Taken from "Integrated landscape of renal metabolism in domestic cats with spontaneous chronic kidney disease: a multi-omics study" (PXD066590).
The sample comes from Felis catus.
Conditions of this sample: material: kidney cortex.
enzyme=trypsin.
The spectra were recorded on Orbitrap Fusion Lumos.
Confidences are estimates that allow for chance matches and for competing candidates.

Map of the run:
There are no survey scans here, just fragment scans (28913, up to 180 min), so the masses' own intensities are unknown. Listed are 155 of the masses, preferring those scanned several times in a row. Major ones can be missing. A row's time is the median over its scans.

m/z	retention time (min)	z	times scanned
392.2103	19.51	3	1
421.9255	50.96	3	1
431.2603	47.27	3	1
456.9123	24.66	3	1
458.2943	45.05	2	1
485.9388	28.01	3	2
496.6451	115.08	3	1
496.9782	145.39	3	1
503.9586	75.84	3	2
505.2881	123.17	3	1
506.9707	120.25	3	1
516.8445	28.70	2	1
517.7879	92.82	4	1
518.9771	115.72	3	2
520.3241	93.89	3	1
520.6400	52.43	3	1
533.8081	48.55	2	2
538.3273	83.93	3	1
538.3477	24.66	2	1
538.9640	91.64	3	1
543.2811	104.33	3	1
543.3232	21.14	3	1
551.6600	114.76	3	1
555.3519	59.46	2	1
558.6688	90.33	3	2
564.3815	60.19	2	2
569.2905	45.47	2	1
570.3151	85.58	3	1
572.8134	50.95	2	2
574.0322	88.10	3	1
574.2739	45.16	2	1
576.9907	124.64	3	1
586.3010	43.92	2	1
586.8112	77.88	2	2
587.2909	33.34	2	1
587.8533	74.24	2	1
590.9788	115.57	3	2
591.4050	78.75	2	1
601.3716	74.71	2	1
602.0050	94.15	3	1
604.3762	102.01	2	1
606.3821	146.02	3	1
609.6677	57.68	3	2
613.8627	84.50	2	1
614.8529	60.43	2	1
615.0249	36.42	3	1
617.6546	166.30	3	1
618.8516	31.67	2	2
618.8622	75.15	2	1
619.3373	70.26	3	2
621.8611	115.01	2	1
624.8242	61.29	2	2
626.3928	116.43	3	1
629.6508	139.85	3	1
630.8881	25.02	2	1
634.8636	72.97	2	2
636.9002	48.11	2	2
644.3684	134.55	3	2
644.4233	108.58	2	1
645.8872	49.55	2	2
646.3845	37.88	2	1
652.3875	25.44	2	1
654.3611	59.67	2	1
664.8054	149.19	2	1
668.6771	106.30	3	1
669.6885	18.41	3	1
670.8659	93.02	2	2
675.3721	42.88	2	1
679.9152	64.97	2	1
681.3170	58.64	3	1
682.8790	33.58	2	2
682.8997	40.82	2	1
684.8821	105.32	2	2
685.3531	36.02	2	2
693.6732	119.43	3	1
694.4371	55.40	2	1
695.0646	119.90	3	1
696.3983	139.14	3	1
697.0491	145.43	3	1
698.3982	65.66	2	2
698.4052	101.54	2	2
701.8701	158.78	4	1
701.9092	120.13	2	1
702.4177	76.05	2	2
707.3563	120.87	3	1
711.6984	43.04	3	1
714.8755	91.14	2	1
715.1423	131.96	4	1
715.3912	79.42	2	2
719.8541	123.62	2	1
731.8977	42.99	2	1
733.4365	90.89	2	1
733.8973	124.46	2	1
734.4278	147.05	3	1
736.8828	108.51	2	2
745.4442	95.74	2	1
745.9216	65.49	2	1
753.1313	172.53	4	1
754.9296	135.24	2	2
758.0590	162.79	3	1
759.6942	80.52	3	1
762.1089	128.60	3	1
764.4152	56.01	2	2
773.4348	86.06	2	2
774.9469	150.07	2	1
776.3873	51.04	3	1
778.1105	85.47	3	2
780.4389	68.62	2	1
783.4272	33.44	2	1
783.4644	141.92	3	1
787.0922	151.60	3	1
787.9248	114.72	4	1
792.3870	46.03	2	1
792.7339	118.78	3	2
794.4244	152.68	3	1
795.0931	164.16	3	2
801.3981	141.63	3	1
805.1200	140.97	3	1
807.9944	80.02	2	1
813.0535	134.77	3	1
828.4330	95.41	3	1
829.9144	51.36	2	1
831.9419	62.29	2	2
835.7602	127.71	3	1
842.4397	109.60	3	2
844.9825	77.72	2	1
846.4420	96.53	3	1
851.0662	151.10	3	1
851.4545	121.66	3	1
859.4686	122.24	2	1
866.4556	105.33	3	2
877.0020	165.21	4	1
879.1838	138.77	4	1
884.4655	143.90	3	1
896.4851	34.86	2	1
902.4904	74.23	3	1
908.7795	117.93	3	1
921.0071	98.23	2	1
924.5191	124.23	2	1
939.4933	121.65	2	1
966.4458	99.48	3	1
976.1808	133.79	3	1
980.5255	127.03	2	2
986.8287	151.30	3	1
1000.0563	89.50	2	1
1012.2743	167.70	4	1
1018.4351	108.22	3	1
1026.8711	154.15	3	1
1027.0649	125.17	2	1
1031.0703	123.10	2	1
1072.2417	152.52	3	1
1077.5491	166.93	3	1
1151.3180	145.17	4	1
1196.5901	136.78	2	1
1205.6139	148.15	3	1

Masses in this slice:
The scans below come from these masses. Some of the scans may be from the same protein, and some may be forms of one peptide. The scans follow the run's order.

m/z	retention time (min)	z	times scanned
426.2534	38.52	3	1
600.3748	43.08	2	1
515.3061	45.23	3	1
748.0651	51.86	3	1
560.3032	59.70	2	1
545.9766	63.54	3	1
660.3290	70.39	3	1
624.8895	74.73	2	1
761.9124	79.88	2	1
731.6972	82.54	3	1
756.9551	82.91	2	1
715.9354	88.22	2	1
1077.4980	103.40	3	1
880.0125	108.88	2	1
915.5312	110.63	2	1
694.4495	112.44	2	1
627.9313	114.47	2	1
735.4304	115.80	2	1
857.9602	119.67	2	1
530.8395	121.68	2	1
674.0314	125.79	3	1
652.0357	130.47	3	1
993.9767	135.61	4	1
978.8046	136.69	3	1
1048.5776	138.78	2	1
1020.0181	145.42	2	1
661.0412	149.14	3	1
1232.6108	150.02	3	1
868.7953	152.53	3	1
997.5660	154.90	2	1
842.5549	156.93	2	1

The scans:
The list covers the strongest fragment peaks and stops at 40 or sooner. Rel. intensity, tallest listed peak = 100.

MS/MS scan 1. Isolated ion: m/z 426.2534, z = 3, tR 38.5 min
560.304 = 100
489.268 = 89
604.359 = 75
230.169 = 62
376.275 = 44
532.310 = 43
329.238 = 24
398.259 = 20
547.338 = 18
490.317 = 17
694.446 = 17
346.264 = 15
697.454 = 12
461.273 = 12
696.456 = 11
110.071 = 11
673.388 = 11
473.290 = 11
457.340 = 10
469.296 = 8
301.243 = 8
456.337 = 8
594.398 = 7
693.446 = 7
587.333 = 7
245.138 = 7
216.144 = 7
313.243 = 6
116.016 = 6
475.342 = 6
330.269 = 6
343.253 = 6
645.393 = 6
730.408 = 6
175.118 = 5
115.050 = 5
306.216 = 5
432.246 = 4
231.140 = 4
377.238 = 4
Best candidate: [TMT6plex]-VC[Carbamidomethyl]ALGGNK[TMT6plex]
Assignment confidence: 99%
Identified fragments: 115.050 [int. GG] | 230.169 [tag ion] | 301.243 [a1] | 329.238 [b1] | 376.275 [y1] | 461.273 [a2] | 473.290 [y2-NH3] | 489.268 [b2] | 490.317 [y2] | 532.310 [a3] | 547.338 [y3] | 560.304 [b3] | 587.333 [y4-NH3] | 604.359 [y4] | 645.393 [a4] | 673.388 [b4] | 730.408 [b5]

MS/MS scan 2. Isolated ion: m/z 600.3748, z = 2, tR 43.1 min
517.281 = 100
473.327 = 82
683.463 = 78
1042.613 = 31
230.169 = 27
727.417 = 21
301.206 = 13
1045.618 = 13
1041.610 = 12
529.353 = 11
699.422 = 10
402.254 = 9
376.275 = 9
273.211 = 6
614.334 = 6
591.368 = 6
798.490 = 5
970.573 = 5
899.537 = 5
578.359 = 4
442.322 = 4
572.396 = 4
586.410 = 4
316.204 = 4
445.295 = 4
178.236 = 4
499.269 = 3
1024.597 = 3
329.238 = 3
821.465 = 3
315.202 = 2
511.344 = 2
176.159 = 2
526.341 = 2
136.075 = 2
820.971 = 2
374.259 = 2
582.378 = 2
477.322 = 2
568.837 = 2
Best candidate: [TMT6plex]-ATDPLPK[TMT6plex]
Assignment confidence: 99%
Identified fragments: 230.169 [tag ion] | 273.211 [a1] | 301.206 [b1] | 374.259 [a2] | 376.275 [y1] | 402.254 [b2] | 473.327 [y2] | 499.269 [b3-H2O] | 517.281 [b3] | 586.410 [y3] | 591.368 [p-H2O++] | 614.334 [b4] | 683.463 [y4] | 699.422 [a5] | 727.417 [b5] | 798.490 [y5] | 899.537 [y6]

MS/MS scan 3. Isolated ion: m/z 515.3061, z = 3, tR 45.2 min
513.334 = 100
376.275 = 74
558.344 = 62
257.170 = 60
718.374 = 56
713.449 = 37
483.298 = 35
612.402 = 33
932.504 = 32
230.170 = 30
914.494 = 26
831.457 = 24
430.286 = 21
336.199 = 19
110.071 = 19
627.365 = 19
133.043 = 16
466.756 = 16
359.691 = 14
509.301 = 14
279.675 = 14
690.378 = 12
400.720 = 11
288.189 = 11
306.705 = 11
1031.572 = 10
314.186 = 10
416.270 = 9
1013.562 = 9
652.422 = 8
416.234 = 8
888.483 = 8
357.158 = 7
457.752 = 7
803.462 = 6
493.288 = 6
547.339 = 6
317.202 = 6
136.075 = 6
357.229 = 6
Best candidate: [TMT6plex]-SIQC[Carbamidomethyl]LTVHK[TMT6plex]
Assignment confidence: 99%
Identified fragments: 110.071 [immonium H] | 133.043 [immonium C(cam)] | 230.170 [tag ion] | 257.170 [y2++] | 306.705 [y3++] | 317.202 [b1] | 357.229 [y4++] | 376.275 [y1] | 430.286 [b2] | 509.301 [p-H2O+++] | 513.334 [y2] | 558.344 [b3] | 612.402 [y3] | 690.378 [a4] | 713.449 [y4] | 718.374 [b4] | 803.462 [a5] | 831.457 [b5] | 914.494 [b6-H2O] | 932.504 [b6] | 1013.562 [b7-H2O] | 1031.572 [b7]

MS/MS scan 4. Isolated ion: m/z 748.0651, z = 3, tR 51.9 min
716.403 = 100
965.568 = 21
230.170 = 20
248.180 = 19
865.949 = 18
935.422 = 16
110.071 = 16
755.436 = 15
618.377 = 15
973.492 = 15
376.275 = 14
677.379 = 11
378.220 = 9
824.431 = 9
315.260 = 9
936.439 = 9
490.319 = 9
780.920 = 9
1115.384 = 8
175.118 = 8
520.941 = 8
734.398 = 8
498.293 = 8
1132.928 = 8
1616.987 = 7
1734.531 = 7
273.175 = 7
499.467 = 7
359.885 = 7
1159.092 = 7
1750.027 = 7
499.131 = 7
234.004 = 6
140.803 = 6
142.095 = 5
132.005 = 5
Best candidate: [TMT6plex]-IC[Carbamidomethyl]GTGGC[Carbamidomethyl]LASAPLHQNK[TMT6plex]
Assignment confidence: 90%
Identified fragments: 110.071 [immonium H] | 230.170 [tag ion] | 315.260 [a1] | 376.275 [y1] | 378.220 [y4++] | 490.319 [y2] | 618.377 [y3] | 734.398 [y11++] | 755.436 [y4] | 935.422 [b7] | 965.568 [y6]

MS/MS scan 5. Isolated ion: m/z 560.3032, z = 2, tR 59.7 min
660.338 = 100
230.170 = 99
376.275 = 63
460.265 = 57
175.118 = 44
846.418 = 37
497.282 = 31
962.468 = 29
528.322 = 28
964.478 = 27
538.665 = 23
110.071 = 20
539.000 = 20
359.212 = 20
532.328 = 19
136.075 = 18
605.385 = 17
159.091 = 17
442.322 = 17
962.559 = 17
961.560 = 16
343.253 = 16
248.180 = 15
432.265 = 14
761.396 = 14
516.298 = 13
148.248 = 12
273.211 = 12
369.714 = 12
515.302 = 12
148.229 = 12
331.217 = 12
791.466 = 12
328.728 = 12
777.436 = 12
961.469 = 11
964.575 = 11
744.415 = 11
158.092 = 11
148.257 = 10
Best candidate: [TMT6plex]-EVSDWVR
Assignment confidence: 95%
Identified fragments: 158.092 [y1-NH3] | 159.091 [immonium W] | 175.118 [y1] | 230.170 [tag ion] | 331.217 [a1] | 359.212 [b1] | 460.265 [y3] | 660.338 [b4] | 761.396 [y6] | 846.418 [b5]

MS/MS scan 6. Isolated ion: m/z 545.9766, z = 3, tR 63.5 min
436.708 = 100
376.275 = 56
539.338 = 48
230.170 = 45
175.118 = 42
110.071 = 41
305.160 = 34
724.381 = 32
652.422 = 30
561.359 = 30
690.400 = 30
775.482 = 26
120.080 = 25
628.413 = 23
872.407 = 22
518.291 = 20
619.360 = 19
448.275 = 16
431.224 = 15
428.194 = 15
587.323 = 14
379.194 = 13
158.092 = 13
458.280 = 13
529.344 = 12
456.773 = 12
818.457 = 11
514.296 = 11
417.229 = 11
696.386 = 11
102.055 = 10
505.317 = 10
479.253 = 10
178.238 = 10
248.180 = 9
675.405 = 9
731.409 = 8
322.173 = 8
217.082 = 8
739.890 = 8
Best candidate: [TMT6plex]-IDEHHFVAVALR
Assignment confidence: 99%
Identified fragments: 102.055 [immonium E] | 110.071 [immonium H] | 120.080 [immonium F] | 158.092 [y1-NH3] | 175.118 [y1] | 230.170 [tag ion] | 431.224 [b5++] | 456.773 [y8++] | 458.280 [b2] | 529.344 [y5] | 587.323 [b3] | 628.413 [y6] | 696.386 [a4] | 724.381 [b4] | 731.409 [b11++] | 775.482 [y7] | 818.457 [p++]

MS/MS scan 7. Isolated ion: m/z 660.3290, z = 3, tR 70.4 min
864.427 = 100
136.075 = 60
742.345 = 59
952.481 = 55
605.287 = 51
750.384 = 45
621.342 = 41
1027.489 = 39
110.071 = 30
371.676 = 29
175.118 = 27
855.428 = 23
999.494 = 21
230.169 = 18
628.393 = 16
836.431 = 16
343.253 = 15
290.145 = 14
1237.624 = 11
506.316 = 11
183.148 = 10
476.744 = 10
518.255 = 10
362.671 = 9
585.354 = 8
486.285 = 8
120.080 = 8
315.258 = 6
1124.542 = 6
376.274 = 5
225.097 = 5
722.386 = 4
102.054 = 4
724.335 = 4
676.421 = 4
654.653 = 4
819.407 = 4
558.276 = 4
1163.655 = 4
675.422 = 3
Best candidate: [TMT6plex]-LYDENYPIHSVEDR
Assignment confidence: 99%
Identified fragments: 102.054 [immonium E] | 110.071 [immonium H] | 136.075 [immonium Y] | 175.118 [y1] | 225.097 [int. HS] | 230.169 [tag ion] | 290.145 [y2] | 315.258 [a1] | 343.253 [b1] | 362.671 [y6-H2O++] | 371.676 [y6++] | 476.744 [y8++] | 506.316 [b2] | 518.255 [y4] | 558.276 [y9++] | 605.287 [y5] | 621.342 [b3] | 654.653 [p-NH3+++] | 722.386 [a4] | 724.335 [y6-H2O] | 742.345 [y6] | 750.384 [b4] | 836.431 [a5] | 855.428 [y7] | 864.427 [b5] | 952.481 [y8] | 999.494 [a6] | 1027.489 [b6] | 1124.542 [b7] | 1237.624 [b8]

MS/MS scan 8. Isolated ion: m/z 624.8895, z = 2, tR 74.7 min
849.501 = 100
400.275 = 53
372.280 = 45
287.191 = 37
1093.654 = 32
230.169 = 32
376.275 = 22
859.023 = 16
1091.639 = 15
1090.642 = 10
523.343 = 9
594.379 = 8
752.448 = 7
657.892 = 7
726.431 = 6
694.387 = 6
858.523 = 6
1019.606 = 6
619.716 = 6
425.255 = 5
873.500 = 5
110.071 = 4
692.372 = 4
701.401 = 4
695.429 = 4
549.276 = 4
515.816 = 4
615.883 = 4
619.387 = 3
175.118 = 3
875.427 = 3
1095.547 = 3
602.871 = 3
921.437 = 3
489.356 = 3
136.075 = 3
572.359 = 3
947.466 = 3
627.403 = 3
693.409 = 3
Best candidate: [TMT6plex]-GIPGTAFK[TMT6plex]
Assignment confidence: 99%
Identified fragments: 230.169 [tag ion] | 287.191 [b1] | 372.280 [a2] | 376.275 [y1] | 400.275 [b2] | 425.255 [y6++] | 523.343 [y2] | 594.379 [y3] | 615.883 [p-H2O++] | 695.429 [y4] | 726.431 [b6] | 752.448 [y5] | 849.501 [y6] | 873.500 [b7]

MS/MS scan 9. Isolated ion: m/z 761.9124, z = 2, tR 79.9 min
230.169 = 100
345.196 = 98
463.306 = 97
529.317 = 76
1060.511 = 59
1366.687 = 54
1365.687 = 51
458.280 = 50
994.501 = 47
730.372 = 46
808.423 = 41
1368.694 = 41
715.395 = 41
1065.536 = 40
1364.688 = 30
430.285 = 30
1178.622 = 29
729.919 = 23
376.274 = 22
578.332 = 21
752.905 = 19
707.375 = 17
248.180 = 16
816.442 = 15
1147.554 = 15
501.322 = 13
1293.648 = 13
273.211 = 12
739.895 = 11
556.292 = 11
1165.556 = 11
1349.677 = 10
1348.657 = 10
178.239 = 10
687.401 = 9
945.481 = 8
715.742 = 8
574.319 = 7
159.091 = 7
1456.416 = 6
Best candidate: [TMT6plex]-DIAWTEDSK[TMT6plex]
Assignment confidence: 99%
Identified fragments: 159.091 [immonium W] | 230.169 [tag ion] | 345.196 [b1] | 376.274 [y1] | 430.285 [a2] | 458.280 [b2] | 463.306 [y2] | 501.322 [a3] | 529.317 [b3] | 578.332 [y3] | 687.401 [a4] | 707.375 [y4] | 715.395 [b4] | 752.905 [p-H2O++] | 808.423 [y5] | 816.442 [b5] | 945.481 [b6] | 994.501 [y6] | 1060.511 [b7] | 1065.536 [y7] | 1178.622 [y8]

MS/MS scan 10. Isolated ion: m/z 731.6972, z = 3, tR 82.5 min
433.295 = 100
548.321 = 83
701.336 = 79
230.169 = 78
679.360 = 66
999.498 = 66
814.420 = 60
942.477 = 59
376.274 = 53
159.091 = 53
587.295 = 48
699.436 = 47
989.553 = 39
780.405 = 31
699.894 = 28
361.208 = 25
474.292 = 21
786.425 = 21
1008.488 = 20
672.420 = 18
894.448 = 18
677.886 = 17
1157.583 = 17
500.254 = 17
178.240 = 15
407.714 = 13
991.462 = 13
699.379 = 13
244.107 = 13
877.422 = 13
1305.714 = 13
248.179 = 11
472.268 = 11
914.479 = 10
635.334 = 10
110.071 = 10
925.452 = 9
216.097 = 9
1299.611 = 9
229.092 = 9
Best candidate: [TMT6plex]-NQDNLQGWNNTMDGK[TMT6plex]
Assignment confidence: 99%
Identified fragments: 159.091 [immonium W] | 216.097 [int. NT] | 229.092 [int. NN] | 230.169 [tag ion] | 244.107 [int. GW] | 376.274 [y1] | 433.295 [y2] | 472.268 [b2] | 548.321 [y3] | 587.295 [b3] | 679.360 [y4] | 701.336 [b4] | 780.405 [y5] | 786.425 [a5] | 814.420 [b5] | 877.422 [y6-NH3] | 894.448 [y6] | 914.479 [a6] | 925.452 [b6-NH3] | 942.477 [b6] | 991.462 [y7-NH3] | 999.498 [b7] | 1008.488 [y7] | 1299.611 [b9]

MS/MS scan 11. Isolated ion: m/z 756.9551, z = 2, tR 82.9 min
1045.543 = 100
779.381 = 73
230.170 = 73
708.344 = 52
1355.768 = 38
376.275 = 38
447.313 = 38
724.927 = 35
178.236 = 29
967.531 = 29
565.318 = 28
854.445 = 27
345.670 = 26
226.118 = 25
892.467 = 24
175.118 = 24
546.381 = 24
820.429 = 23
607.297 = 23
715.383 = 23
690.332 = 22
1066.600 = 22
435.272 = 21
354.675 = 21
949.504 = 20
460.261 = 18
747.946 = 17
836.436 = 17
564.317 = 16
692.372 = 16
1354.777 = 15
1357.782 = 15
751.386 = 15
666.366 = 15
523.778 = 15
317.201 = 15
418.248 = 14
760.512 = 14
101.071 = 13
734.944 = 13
Best candidate: [TMT6plex]-STFTSTIVAK[TMT6plex]
Assignment confidence: 99%
Identified fragments: 230.170 [tag ion] | 317.201 [b1] | 376.275 [y1] | 418.248 [b2] | 447.313 [y2] | 546.381 [y3] | 565.318 [b3] | 666.366 [b4] | 747.946 [p-H2O++] | 760.512 [y5] | 836.436 [b6-H2O] | 854.445 [b6] | 967.531 [b7] | 1066.600 [b8]
Looks chimeric with: [TMT6plex]-ETM[Oxidation]TALQSDPQQQELFR (3+), giving 175.118 [y1] | 435.272 [y3] | 460.261 [b2] | 564.317 [y4] | 607.297 [b3] | 692.372 [y5] | 708.344 [b4] | 779.381 [b5] | 820.429 [y6] | 892.467 [b6] | 1045.543 [y8]

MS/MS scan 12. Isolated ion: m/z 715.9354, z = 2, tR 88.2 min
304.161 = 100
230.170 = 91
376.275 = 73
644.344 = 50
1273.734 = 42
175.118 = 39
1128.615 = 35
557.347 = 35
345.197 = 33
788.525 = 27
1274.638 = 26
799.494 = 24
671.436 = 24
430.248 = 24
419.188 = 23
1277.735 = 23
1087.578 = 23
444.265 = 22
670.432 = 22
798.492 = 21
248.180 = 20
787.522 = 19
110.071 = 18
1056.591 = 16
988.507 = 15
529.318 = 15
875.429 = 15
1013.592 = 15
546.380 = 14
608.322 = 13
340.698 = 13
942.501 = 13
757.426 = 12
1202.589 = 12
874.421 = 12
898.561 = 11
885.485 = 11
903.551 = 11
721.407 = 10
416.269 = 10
Best candidate: [TMT6plex]-AEVDLQGIK[TMT6plex]
Assignment confidence: 99%
Identified fragments: 230.170 [tag ion] | 376.275 [y1] | 430.248 [b2] | 529.318 [b3] | 546.380 [y3] | 644.344 [b4] | 757.426 [b5] | 787.522 [y5] | 885.485 [b6] | 942.501 [b7]
Looks chimeric with: [TMT6plex]-DVLLQVDDER (2+), giving 175.118 [y1] | 304.161 [y2] | 419.188 [y3] | 444.265 [b2] | 557.347 [b3] | 670.432 [b4] | 798.492 [b5] | 874.421 [y7]

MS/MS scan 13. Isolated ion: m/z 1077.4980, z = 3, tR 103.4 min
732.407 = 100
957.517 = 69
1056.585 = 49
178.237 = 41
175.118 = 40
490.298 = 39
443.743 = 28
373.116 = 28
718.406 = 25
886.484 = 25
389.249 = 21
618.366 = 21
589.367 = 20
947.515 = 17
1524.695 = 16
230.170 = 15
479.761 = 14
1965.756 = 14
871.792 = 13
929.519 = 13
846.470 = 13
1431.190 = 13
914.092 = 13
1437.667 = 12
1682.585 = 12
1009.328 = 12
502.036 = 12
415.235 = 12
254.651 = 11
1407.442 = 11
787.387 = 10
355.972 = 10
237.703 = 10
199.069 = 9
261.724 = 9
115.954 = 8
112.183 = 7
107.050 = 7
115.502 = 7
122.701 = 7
Best candidate: [TMT6plex]-LSTSNPGAVC[Carbamidomethyl]ETEMSSC[Carbamidomethyl]NETQEVTTIR
Assignment confidence: 99%
Identified fragments: 175.118 [y1] | 230.170 [tag ion] | 389.249 [y3] | 490.298 [y4] | 589.367 [y5] | 618.366 [b4] | 718.406 [y6] | 732.407 [b5] | 846.470 [y7] | 886.484 [b7] | 929.519 [a8] | 947.515 [y8] | 957.517 [b8] | 1056.585 [b9] | 1437.667 [y12] | 1524.695 [y13]

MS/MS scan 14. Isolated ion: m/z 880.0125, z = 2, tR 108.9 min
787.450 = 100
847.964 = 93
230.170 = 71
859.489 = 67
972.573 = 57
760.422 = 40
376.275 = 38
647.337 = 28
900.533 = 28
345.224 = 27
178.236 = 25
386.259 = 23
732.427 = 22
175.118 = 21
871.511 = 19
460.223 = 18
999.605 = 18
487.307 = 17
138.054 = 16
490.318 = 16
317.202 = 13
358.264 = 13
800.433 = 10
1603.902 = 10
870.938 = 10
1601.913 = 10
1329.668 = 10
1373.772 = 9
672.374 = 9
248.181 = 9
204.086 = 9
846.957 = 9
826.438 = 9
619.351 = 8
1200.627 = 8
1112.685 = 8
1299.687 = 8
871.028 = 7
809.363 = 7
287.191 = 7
Best candidate: [TMT6plex]-GVTC[Carbamidomethyl]IVLPAENK[TMT6plex]
Assignment confidence: 99%
Identified fragments: 230.170 [tag ion] | 287.191 [b1] | 358.264 [a2] | 376.275 [y1] | 386.259 [b2] | 487.307 [b3] | 490.318 [y2] | 647.337 [b4] | 732.427 [a5] | 760.422 [b5] | 787.450 [y5] | 859.489 [b6] | 900.533 [y6] | 972.573 [b7] | 999.605 [y7] | 1112.685 [y8] | 1373.772 [y10]

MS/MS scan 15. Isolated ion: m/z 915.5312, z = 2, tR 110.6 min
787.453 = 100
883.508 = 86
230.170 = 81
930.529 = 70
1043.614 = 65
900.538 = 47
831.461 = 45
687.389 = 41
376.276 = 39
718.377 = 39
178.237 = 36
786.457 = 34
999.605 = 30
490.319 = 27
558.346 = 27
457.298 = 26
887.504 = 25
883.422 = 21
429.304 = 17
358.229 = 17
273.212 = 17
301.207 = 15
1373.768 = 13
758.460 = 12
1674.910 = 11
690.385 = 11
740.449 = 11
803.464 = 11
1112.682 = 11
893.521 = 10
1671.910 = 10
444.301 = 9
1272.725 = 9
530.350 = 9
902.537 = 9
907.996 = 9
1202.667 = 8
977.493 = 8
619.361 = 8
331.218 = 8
Relative to scan 14, this peptide measures about 71.04 Da heavier. Shared peaks include that scan's y1, y2, y5, y6, y7, y8 and y10. Shifted by that mass: scan 14's b1 to 358.229 (b2 here), b2 to 457.298 (b3 here), b3 to 558.346 (b4 here), b4 to 718.377 (b5 here), b5 to 831.461 (b6 here).
Best candidate: [TMT6plex]-AGVTC[Carbamidomethyl]IVLPAENK[TMT6plex]
Assignment confidence: 99%
Identified fragments: 230.170 [tag ion] | 273.212 [a1] | 301.207 [b1] | 358.229 [b2] | 376.276 [y1] | 429.304 [a3] | 457.298 [b3] | 490.319 [y2] | 530.350 [a4] | 558.346 [b4] | 619.361 [y3] | 687.389 [y10++] | 690.385 [a5] | 718.377 [b5] | 787.453 [y5] | 803.464 [a6] | 831.461 [b6] | 883.508 [y6-NH3] | 900.538 [y6] | 902.537 [a7] | 930.529 [b7] | 999.605 [y7] | 1043.614 [b8] | 1112.682 [y8] | 1272.725 [y9] | 1373.768 [y10]

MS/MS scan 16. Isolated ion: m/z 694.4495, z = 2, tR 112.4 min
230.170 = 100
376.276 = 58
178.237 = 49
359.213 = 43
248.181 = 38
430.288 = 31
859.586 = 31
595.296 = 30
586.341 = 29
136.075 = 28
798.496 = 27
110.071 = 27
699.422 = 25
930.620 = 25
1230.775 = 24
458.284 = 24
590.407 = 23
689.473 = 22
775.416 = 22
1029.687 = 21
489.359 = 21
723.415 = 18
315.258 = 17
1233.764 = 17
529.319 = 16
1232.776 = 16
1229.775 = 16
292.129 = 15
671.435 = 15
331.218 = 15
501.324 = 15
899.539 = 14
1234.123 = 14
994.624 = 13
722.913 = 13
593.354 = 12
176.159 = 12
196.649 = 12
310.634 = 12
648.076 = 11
Best candidate: [TMT6plex]-EVAGLVTLK[TMT6plex]
Assignment confidence: 99%
Identified fragments: 230.170 [tag ion] | 331.218 [a1] | 359.213 [b1] | 376.276 [y1] | 458.284 [b2] | 489.359 [y2] | 501.324 [a3] | 529.319 [b3] | 586.341 [b4] | 590.407 [y3] | 689.473 [y4] | 699.422 [b5] | 798.496 [b6] | 859.586 [y6] | 899.539 [b7] | 930.620 [y7] | 1029.687 [y8]

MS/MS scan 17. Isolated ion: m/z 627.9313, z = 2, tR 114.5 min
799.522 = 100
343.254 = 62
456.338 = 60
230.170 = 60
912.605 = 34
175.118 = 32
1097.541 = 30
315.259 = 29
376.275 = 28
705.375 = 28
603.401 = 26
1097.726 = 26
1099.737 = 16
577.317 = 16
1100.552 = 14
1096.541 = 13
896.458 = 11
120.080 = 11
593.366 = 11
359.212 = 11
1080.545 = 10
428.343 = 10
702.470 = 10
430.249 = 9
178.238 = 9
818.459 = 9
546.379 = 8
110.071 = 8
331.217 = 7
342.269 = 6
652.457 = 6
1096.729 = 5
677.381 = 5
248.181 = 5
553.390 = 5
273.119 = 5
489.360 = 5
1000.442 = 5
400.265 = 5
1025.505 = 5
Best candidate: [TMT6plex]-ILPVGGIK[TMT6plex]
Assignment confidence: 98%
Identified fragments: 230.170 [tag ion] | 315.259 [a1] | 343.254 [b1] | 376.275 [y1] | 400.265 [y6++] | 428.343 [a2] | 456.338 [b2] | 489.360 [y2] | 546.379 [y3] | 553.390 [b3] | 603.401 [y4] | 652.457 [b4] | 702.470 [y5] | 799.522 [y6] | 912.605 [y7]
Looks chimeric with: [TMT6plex]-EAFQLFDR (2+), giving 175.118 [y1] | 430.249 [b2] | 577.317 [b3] | 705.375 [b4] | 818.459 [b5] | 896.458 [y7]

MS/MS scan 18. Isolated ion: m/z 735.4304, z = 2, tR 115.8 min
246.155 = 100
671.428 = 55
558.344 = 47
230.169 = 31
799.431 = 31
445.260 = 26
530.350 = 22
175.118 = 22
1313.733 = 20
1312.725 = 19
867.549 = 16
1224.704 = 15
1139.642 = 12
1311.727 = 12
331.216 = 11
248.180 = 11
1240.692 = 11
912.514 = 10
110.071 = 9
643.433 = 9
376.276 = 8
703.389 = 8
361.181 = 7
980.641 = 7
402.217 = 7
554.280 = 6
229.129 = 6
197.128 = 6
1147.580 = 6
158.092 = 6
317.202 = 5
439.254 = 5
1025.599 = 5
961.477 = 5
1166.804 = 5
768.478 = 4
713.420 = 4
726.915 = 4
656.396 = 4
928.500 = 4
Best candidate: [TMT6plex]-TNIIPVIEDAR
Assignment confidence: 99%
Identified fragments: 158.092 [y1-NH3] | 175.118 [y1] | 197.128 [int. PV] | 229.129 [y2-NH3] | 230.169 [tag ion] | 246.155 [y2] | 331.216 [b1] | 361.181 [y3] | 439.254 [int. PVIE] | 445.260 [b2] | 530.350 [a3] | 554.280 [int. PVIED] | 558.344 [b3] | 643.433 [a4] | 671.428 [b4] | 726.915 [p-NH3++] | 768.478 [b5] | 799.431 [y7] | 867.549 [b6] | 912.514 [y8] | 980.641 [b7] | 1025.599 [y9] | 1139.642 [y10] | 1224.704 [b9]

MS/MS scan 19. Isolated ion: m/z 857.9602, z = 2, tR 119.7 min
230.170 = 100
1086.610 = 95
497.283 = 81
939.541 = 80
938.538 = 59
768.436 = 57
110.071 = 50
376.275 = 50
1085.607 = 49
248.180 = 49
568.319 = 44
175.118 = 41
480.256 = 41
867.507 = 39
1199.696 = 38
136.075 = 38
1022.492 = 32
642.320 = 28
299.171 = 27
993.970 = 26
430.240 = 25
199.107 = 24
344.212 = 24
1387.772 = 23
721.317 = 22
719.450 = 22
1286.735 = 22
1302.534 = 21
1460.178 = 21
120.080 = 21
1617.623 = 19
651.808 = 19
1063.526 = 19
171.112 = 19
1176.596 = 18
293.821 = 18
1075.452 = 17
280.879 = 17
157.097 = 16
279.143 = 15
Best candidate: none found

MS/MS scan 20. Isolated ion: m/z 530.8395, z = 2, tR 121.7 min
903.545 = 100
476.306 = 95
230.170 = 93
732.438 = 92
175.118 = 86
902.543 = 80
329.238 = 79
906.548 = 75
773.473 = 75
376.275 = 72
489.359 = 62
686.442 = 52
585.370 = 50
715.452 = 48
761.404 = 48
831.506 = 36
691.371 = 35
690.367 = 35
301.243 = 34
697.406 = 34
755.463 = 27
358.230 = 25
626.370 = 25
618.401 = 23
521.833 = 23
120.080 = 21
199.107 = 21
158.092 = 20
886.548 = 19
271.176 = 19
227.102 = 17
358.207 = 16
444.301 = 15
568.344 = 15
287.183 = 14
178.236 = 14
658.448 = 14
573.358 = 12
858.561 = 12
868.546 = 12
Best candidate: [TMT6plex]-VFPLSLR
Assignment confidence: 99%
Identified fragments: 120.080 [immonium F] | 158.092 [y1-NH3] | 175.118 [y1] | 230.170 [tag ion] | 271.176 [y2-NH3] | 301.243 [a1] | 329.238 [b1] | 358.207 [y3-NH3] | 476.306 [b2] | 521.833 [p-H2O++] | 568.344 [y5-NH3] | 573.358 [b3] | 585.370 [y5] | 658.448 [a4] | 686.442 [b4] | 732.438 [y6] | 755.463 [b5-H2O] | 773.473 [b5] | 858.561 [a6] | 868.546 [b6-H2O] | 886.548 [b6]
Looks chimeric with: [TMT6plex]-M[Oxidation]IAEALPELK[TMT6plex] (3+), giving 376.275 [y1] | 489.359 [y2] | 618.401 [y3] | 690.367 [b4] | 715.452 [y4] | 761.404 [b5]

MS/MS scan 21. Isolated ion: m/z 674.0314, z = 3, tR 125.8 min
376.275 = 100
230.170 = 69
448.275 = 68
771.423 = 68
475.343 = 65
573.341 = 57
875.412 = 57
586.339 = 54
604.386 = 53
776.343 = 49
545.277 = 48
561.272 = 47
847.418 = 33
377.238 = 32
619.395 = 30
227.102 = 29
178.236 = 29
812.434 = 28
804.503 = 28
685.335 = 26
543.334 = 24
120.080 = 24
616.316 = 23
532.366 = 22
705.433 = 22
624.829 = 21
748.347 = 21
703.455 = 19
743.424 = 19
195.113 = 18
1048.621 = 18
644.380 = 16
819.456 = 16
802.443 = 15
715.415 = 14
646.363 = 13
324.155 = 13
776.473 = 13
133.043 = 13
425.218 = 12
Best candidate: [TMT6plex]-AEN[Deamidated]AC[Carbamidomethyl]VPPFTVEVK[TMT6plex]
Assignment confidence: 98%
Identified fragments: 120.080 [immonium F] | 133.043 [immonium C(cam)] | 195.113 [int. PP] | 230.170 [tag ion] | 376.275 [y1] | 475.343 [y2] | 545.277 [b3] | 573.341 [y8++] | 604.386 [y3] | 616.316 [b4] | 703.455 [y4] | 748.347 [a5] | 776.343 [b5] | 804.503 [y5] | 847.418 [a6] | 875.412 [b6] | 1048.621 [y7]

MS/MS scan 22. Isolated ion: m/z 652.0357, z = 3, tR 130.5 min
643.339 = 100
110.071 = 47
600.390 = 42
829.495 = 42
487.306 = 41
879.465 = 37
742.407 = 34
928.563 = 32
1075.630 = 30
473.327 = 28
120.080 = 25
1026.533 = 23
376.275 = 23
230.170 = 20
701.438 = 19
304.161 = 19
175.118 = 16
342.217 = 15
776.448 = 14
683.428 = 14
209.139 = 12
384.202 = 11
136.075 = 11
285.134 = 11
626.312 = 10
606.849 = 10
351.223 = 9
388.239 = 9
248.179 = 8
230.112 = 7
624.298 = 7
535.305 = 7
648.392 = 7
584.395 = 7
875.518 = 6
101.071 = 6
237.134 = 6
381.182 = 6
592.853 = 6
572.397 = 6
Best candidate: [TMT6plex]-ASVITQVFHVPLEER
Assignment confidence: 99%
Identified fragments: 101.071 [immonium Q] | 110.071 [immonium H] | 120.080 [immonium F] | 175.118 [y1] | 209.139 [int. HV-CO] | 230.112 [int. TQ] | 230.170 [tag ion] | 237.134 [int. HV] | 285.134 [int. FH] | 304.161 [y2] | 384.202 [int. VFH] | 388.239 [b2] | 487.306 [b3] | 572.397 [a4] | 600.390 [b4] | 606.849 [b9++] | 626.312 [y5-NH3] | 643.339 [y5] | 683.428 [b5-H2O] | 701.438 [b5] | 742.407 [y6] | 829.495 [b6] | 879.465 [y7] | 928.563 [b7] | 1026.533 [y8] | 1075.630 [b8]

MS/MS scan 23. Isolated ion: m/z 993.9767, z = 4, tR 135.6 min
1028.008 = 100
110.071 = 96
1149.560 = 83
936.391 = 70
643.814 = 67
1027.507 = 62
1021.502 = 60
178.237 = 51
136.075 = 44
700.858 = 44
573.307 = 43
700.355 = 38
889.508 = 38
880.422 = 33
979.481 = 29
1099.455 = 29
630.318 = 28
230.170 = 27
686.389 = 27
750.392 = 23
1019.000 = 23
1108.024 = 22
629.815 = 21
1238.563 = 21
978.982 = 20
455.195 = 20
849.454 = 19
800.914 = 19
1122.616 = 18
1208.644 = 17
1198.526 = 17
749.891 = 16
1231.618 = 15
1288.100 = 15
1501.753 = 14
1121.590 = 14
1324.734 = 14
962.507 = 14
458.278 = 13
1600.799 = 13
Best candidate: [TMT6plex]-IDDIYGDQHLVC[Carbamidomethyl]TC[Carbamidomethyl]PPMEVYESPFSEEK[TMT6plex]R
Assignment confidence: 90%
Identified fragments: 110.071 [immonium H] | 136.075 [immonium Y] | 230.170 [tag ion] | 455.195 [int. PPME] | 458.278 [b2] | 573.307 [b3] | 643.814 [b9++] | 686.389 [b4] | 700.355 [b10++] | 700.858 [b10++ M+1] | 749.891 [b11++] | 750.392 [b11++ M+1] | 849.454 [b5] | 880.422 [b13++] | 978.982 [y14++] | 979.481 [y14++ M+1] | 1019.000 [y15-NH3++] | 1021.502 [b7] | 1027.507 [y15++] | 1028.008 [y15++ M+1] | 1149.560 [b8] | 1208.644 [y8]

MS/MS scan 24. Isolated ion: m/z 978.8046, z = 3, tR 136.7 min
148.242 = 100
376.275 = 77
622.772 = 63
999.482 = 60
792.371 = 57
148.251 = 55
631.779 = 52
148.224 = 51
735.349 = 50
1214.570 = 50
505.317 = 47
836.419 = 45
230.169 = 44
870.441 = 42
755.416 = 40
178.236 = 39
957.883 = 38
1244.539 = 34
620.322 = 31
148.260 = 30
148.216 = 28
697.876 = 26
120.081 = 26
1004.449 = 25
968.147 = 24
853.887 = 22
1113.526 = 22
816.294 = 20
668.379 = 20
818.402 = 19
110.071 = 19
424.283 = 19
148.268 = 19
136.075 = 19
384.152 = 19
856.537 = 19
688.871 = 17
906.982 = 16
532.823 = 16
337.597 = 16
Best candidate: [TMT6plex]-EFNN[Deamidated]GPDGNSVFLVTNEDSYEK[TMT6plex]
Assignment confidence: 98%
Identified fragments: 120.081 [immonium F] | 136.075 [immonium Y] | 230.169 [tag ion] | 376.275 [y1] | 384.152 [int. NN[Deamidated]GP] | 505.317 [y2] | 620.322 [b3] | 668.379 [y3] | 735.349 [b4] | 755.416 [y4] | 792.371 [b5] | 870.441 [y5] | 999.482 [y6] | 1004.449 [b7] | 1113.526 [y7] | 1214.570 [y8] | 1244.539 [b10-H2O]

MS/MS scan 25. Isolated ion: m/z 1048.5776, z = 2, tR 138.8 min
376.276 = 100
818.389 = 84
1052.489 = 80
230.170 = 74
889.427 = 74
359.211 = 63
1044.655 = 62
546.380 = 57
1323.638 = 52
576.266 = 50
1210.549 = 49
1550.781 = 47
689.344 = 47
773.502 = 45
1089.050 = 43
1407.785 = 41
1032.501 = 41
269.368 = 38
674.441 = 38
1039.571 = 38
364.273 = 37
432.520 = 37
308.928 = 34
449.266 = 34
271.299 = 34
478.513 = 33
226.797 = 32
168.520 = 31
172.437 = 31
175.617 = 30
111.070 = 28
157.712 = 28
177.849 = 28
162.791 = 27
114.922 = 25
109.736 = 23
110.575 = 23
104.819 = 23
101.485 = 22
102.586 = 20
Best candidate: [TMT6plex]-EGC[Carbamidomethyl]LEAYTGIVQGLK[TMT6plex]
Assignment confidence: 99%
Identified fragments: 230.170 [tag ion] | 359.211 [b1] | 376.276 [y1] | 546.380 [y3] | 576.266 [b3] | 674.441 [y4] | 689.344 [b4] | 773.502 [y5] | 818.389 [b5] | 889.427 [b6] | 1039.571 [p-H2O++] | 1044.655 [y8] | 1052.489 [b7] | 1210.549 [b9] | 1323.638 [b10] | 1407.785 [y11] | 1550.781 [b12]

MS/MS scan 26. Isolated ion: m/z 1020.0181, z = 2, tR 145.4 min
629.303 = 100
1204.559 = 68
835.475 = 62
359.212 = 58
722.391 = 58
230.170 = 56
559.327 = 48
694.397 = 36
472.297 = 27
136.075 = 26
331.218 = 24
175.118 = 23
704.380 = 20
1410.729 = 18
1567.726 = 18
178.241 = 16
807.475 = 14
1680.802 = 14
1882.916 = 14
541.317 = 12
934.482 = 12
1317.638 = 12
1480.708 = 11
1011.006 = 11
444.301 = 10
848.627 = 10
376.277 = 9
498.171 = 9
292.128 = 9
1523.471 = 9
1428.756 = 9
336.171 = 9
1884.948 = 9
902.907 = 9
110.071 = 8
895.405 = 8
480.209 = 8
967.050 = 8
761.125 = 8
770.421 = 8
Best candidate: [TMT6plex]-ELSYLPSLYDYGAYR
Assignment confidence: 99%
Identified fragments: 136.075 [immonium Y] | 175.118 [y1] | 230.170 [tag ion] | 292.128 [int. YGA] | 331.218 [a1] | 359.212 [b1] | 444.301 [a2] | 472.297 [b2] | 541.317 [b3-H2O] | 559.327 [b3] | 629.303 [y5] | 694.397 [a4] | 704.380 [b4-H2O] | 722.391 [b4] | 807.475 [a5] | 835.475 [b5] | 1011.006 [p-H2O++] | 1204.559 [y10] | 1317.638 [y11] | 1410.729 [b10] | 1480.708 [y12] | 1567.726 [y13]

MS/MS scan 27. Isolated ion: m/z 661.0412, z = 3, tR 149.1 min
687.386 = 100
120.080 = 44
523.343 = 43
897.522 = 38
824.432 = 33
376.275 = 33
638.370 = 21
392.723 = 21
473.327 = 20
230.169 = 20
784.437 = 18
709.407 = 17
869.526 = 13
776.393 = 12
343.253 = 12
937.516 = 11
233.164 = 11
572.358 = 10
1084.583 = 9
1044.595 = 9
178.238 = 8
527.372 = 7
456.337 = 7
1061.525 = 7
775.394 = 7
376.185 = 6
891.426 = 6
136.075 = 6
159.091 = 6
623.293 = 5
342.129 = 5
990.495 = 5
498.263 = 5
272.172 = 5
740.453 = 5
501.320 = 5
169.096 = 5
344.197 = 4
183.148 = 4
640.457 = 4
Best candidate: [TMT6plex]-LTGADPIFIDADFK[TMT6plex]
Assignment confidence: 99%
Identified fragments: 120.080 [immonium F] | 230.169 [tag ion] | 343.253 [b1] | 376.185 [int. FID] | 376.275 [y1] | 473.327 [a3] | 501.320 [b3] | 523.343 [y2] | 572.358 [b4] | 638.370 [y3] | 687.386 [b5] | 709.407 [y4] | 784.437 [b6] | 824.432 [y5] | 869.526 [a7] | 897.522 [b7] | 937.516 [y6] | 1044.595 [b8] | 1084.583 [y7]

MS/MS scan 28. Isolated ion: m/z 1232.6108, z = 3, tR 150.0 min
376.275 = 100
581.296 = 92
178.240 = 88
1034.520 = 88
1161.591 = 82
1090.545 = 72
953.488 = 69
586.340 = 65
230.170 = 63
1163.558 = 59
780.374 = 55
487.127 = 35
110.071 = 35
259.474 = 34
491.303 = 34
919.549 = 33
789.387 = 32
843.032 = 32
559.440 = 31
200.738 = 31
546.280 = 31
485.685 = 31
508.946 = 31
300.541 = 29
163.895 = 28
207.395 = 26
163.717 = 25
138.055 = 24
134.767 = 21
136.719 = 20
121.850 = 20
Best candidate: [TMT6plex]-LQDYGFHAPTMSWPVAGTLMVEPTESEDK[TMT6plex] at M+1
Assignment confidence: 90%
Identified fragments: 110.071 [immonium H] | 230.170 [tag ion] | 376.275 [y1] | 491.303 [y2] | 581.296 [b8++] | 586.340 [b3] | 780.374 [b12-H2O++] | 789.387 [b12++] | 953.488 [b6] | 1034.520 [y7] | 1090.545 [b7] | 1161.591 [b8] | 1163.558 [y8]

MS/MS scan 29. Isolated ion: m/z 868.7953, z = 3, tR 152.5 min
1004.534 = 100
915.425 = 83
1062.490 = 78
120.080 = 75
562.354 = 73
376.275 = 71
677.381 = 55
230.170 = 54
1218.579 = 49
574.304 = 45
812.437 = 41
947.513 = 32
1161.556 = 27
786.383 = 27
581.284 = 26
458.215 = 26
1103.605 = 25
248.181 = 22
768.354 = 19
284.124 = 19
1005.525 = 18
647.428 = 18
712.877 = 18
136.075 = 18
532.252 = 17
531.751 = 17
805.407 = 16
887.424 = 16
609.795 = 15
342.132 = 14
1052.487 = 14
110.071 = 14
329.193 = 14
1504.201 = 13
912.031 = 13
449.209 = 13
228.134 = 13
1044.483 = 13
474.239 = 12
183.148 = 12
Best candidate: [TMT6plex]-DQTPDEFVGLGLVGGNVDWK[TMT6plex]
Assignment confidence: 99%
Identified fragments: 120.080 [immonium F] | 228.134 [int. GLG] | 230.170 [tag ion] | 342.132 [int. PDE] | 376.275 [y1] | 562.354 [y2] | 574.304 [b3] | 677.381 [y3] | 786.383 [b5] | 887.424 [a6] | 915.425 [b6] | 947.513 [y6] | 1004.534 [y7] | 1044.483 [b7-H2O] | 1062.490 [b7] | 1103.605 [y8] | 1161.556 [b8] | 1218.579 [b9]

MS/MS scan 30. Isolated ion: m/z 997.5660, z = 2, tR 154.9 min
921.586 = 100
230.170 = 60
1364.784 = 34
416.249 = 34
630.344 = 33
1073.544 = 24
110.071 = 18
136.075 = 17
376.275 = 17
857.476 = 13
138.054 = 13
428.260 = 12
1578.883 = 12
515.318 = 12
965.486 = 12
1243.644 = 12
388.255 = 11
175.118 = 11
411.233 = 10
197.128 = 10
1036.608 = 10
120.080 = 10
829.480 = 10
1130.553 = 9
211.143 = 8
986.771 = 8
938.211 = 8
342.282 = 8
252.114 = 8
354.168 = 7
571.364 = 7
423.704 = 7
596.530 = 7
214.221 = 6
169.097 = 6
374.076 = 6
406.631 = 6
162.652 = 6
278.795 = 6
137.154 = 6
Best candidate: [TMT6plex]-WVDGGLTN[Deamidated]GLPILPVGR
Assignment confidence: 99%
Identified fragments: 175.118 [y1] | 197.128 [int. PV] | 211.143 [int. LP] | 230.170 [tag ion] | 388.255 [a1] | 411.233 [y4-NH3] | 416.249 [b1] | 428.260 [y4] | 515.318 [b2] | 630.344 [b3] | 829.480 [a6] | 857.476 [b6] | 921.586 [y9] | 1036.608 [y10] | 1073.544 [b8] | 1130.553 [b9] | 1243.644 [b10] | 1364.784 [y14] | 1578.883 [y16]

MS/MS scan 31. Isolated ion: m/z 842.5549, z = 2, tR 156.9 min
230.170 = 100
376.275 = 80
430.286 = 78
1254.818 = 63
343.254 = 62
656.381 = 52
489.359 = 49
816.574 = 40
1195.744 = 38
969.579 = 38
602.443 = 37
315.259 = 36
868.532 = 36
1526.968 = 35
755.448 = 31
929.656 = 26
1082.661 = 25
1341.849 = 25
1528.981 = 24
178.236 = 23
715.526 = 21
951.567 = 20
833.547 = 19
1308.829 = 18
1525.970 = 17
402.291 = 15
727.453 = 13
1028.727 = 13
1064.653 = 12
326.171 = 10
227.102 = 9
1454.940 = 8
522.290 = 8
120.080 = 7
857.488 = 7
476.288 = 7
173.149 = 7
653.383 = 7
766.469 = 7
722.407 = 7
Best candidate: [TMT6plex]-LSPEVLTLLIK[TMT6plex]
Assignment confidence: 99%
Identified fragments: 227.102 [int. PE] | 230.170 [tag ion] | 315.259 [a1] | 326.171 [int. PEV] | 343.254 [b1] | 376.275 [y1] | 402.291 [a2] | 430.286 [b2] | 489.359 [y2] | 602.443 [y3] | 653.383 [int. PEVLTL] | 656.381 [b4] | 715.526 [y4] | 727.453 [a5] | 755.448 [b5] | 816.574 [y5] | 833.547 [p-H2O++] | 868.532 [b6] | 929.656 [y6] | 951.567 [b7-H2O] | 969.579 [b7] | 1028.727 [y7] | 1064.653 [b8-H2O] | 1082.661 [b8] | 1195.744 [b9] | 1254.818 [y9] | 1308.829 [b10] | 1341.849 [y10]

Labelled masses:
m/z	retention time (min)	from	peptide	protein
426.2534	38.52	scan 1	[TMT6plex]-VC[Carbamidomethyl]ALGGNK[TMT6plex]	WDR1
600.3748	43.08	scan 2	[TMT6plex]-ATDPLPK[TMT6plex]	GATM
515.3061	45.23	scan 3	[TMT6plex]-SIQC[Carbamidomethyl]LTVHK[TMT6plex]	WDR1
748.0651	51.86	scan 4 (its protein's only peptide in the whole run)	[TMT6plex]-IC[Carbamidomethyl]GTGGC[Carbamidomethyl]LASAPLHQNK[TMT6plex]	SPRYD7 (rests on one peptide)
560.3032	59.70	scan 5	[TMT6plex]-EVSDWVR	MYO7B
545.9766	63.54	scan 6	[TMT6plex]-IDEHHFVAVALR	AASDHPPT
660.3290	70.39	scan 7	[TMT6plex]-LYDENYPIHSVEDR	GATM
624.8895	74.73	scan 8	[TMT6plex]-GIPGTAFK[TMT6plex]	GLDC
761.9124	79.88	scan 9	[TMT6plex]-DIAWTEDSK[TMT6plex]	WDR1
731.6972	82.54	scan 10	[TMT6plex]-NQDNLQGWNNTMDGK[TMT6plex]	CMPK1
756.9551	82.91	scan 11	[TMT6plex]-STFTSTIVAK[TMT6plex]	SLC22A12
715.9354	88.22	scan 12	[TMT6plex]-AEVDLQGIK[TMT6plex]	ANXA13
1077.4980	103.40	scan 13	[TMT6plex]-LSTSNPGAVC[Carbamidomethyl]ETEMSSC[Carbamidomethyl]NETQEVTTIR	SLC16A4
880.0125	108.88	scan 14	[TMT6plex]-GVTC[Carbamidomethyl]IVLPAENK[TMT6plex]	LONP1
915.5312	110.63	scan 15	[TMT6plex]-AGVTC[Carbamidomethyl]IVLPAENK[TMT6plex]	LONP1
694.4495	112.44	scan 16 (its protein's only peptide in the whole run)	[TMT6plex]-EVAGLVTLK[TMT6plex]	MRPL11 (rests on one peptide)
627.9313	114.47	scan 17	[TMT6plex]-ILPVGGIK[TMT6plex]	LONP1
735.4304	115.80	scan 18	[TMT6plex]-TNIIPVIEDAR	FBLL1
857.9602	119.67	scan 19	not assigned	-
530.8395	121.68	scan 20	[TMT6plex]-VFPLSLR	IgA constant region (A0A291NGR8)
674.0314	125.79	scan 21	[TMT6plex]-AEN[Deamidated]AC[Carbamidomethyl]VPPFTVEVK[TMT6plex]	GATM
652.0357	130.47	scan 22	[TMT6plex]-ASVITQVFHVPLEER	HDLBP
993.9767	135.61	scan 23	[TMT6plex]-IDDIYGDQHLVC[Carbamidomethyl]TC[Carbamidomethyl]PPMEVYESPFSEEK[TMT6plex]R	GLDC
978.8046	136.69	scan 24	[TMT6plex]-EFNN[Deamidated]GPDGNSVFLVTNEDSYEK[TMT6plex]	SLC16A4
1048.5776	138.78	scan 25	[TMT6plex]-EGC[Carbamidomethyl]LEAYTGIVQGLK[TMT6plex]	KPNB1
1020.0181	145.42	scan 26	[TMT6plex]-ELSYLPSLYDYGAYR	Complement component C7 (A0ABI7YWA4)
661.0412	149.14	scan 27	[TMT6plex]-LTGADPIFIDADFK[TMT6plex]	SURF1
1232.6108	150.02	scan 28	[TMT6plex]-LQDYGFHAPTMSWPVAGTLMVEPTESEDK[TMT6plex] at M+1	GLDC
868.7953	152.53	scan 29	[TMT6plex]-DQTPDEFVGLGLVGGNVDWK[TMT6plex]	ARFGEF1
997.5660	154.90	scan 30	[TMT6plex]-WVDGGLTN[Deamidated]GLPILPVGR	PNPLA4
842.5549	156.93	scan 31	[TMT6plex]-LSPEVLTLLIK[TMT6plex]	LONP1

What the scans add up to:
- Scans 1, 3 and 9: 3 peptides of WD repeat domain 1 (WDR1, A0ABI7ZXA9). These scans cover residues 107-115, 224-231 and 322-330 of its 606 residues.
- Scans 2, 7 and 21: 3 peptides of Glycine amidinotransferase (GATM, A0ABI8A4C5). These scans cover residues 88-94, 115-128 and 254-267 of its 455 residues.
- Scans 8, 23 and 28: 3 peptides of Glycine cleavage system P protein (GLDC, A0ABI7X759). These scans cover residues 506-513, 884-912 and 988-1016 of its 1019 residues.
- Scans 13 and 24: 2 peptides of Solute carrier family 16 member 4 (SLC16A4, A0ABI7ZGA7). These scans cover residues 215-241 and 264-285 of its 548 residues.
- Scans 14, 15, 17 and 31: 4 peptides of Lon protease homolog, mitochondrial (LONP1, A0ABI7ZML1). These scans cover residues 692-702, 890-897 and 906-918 of its 960 residues.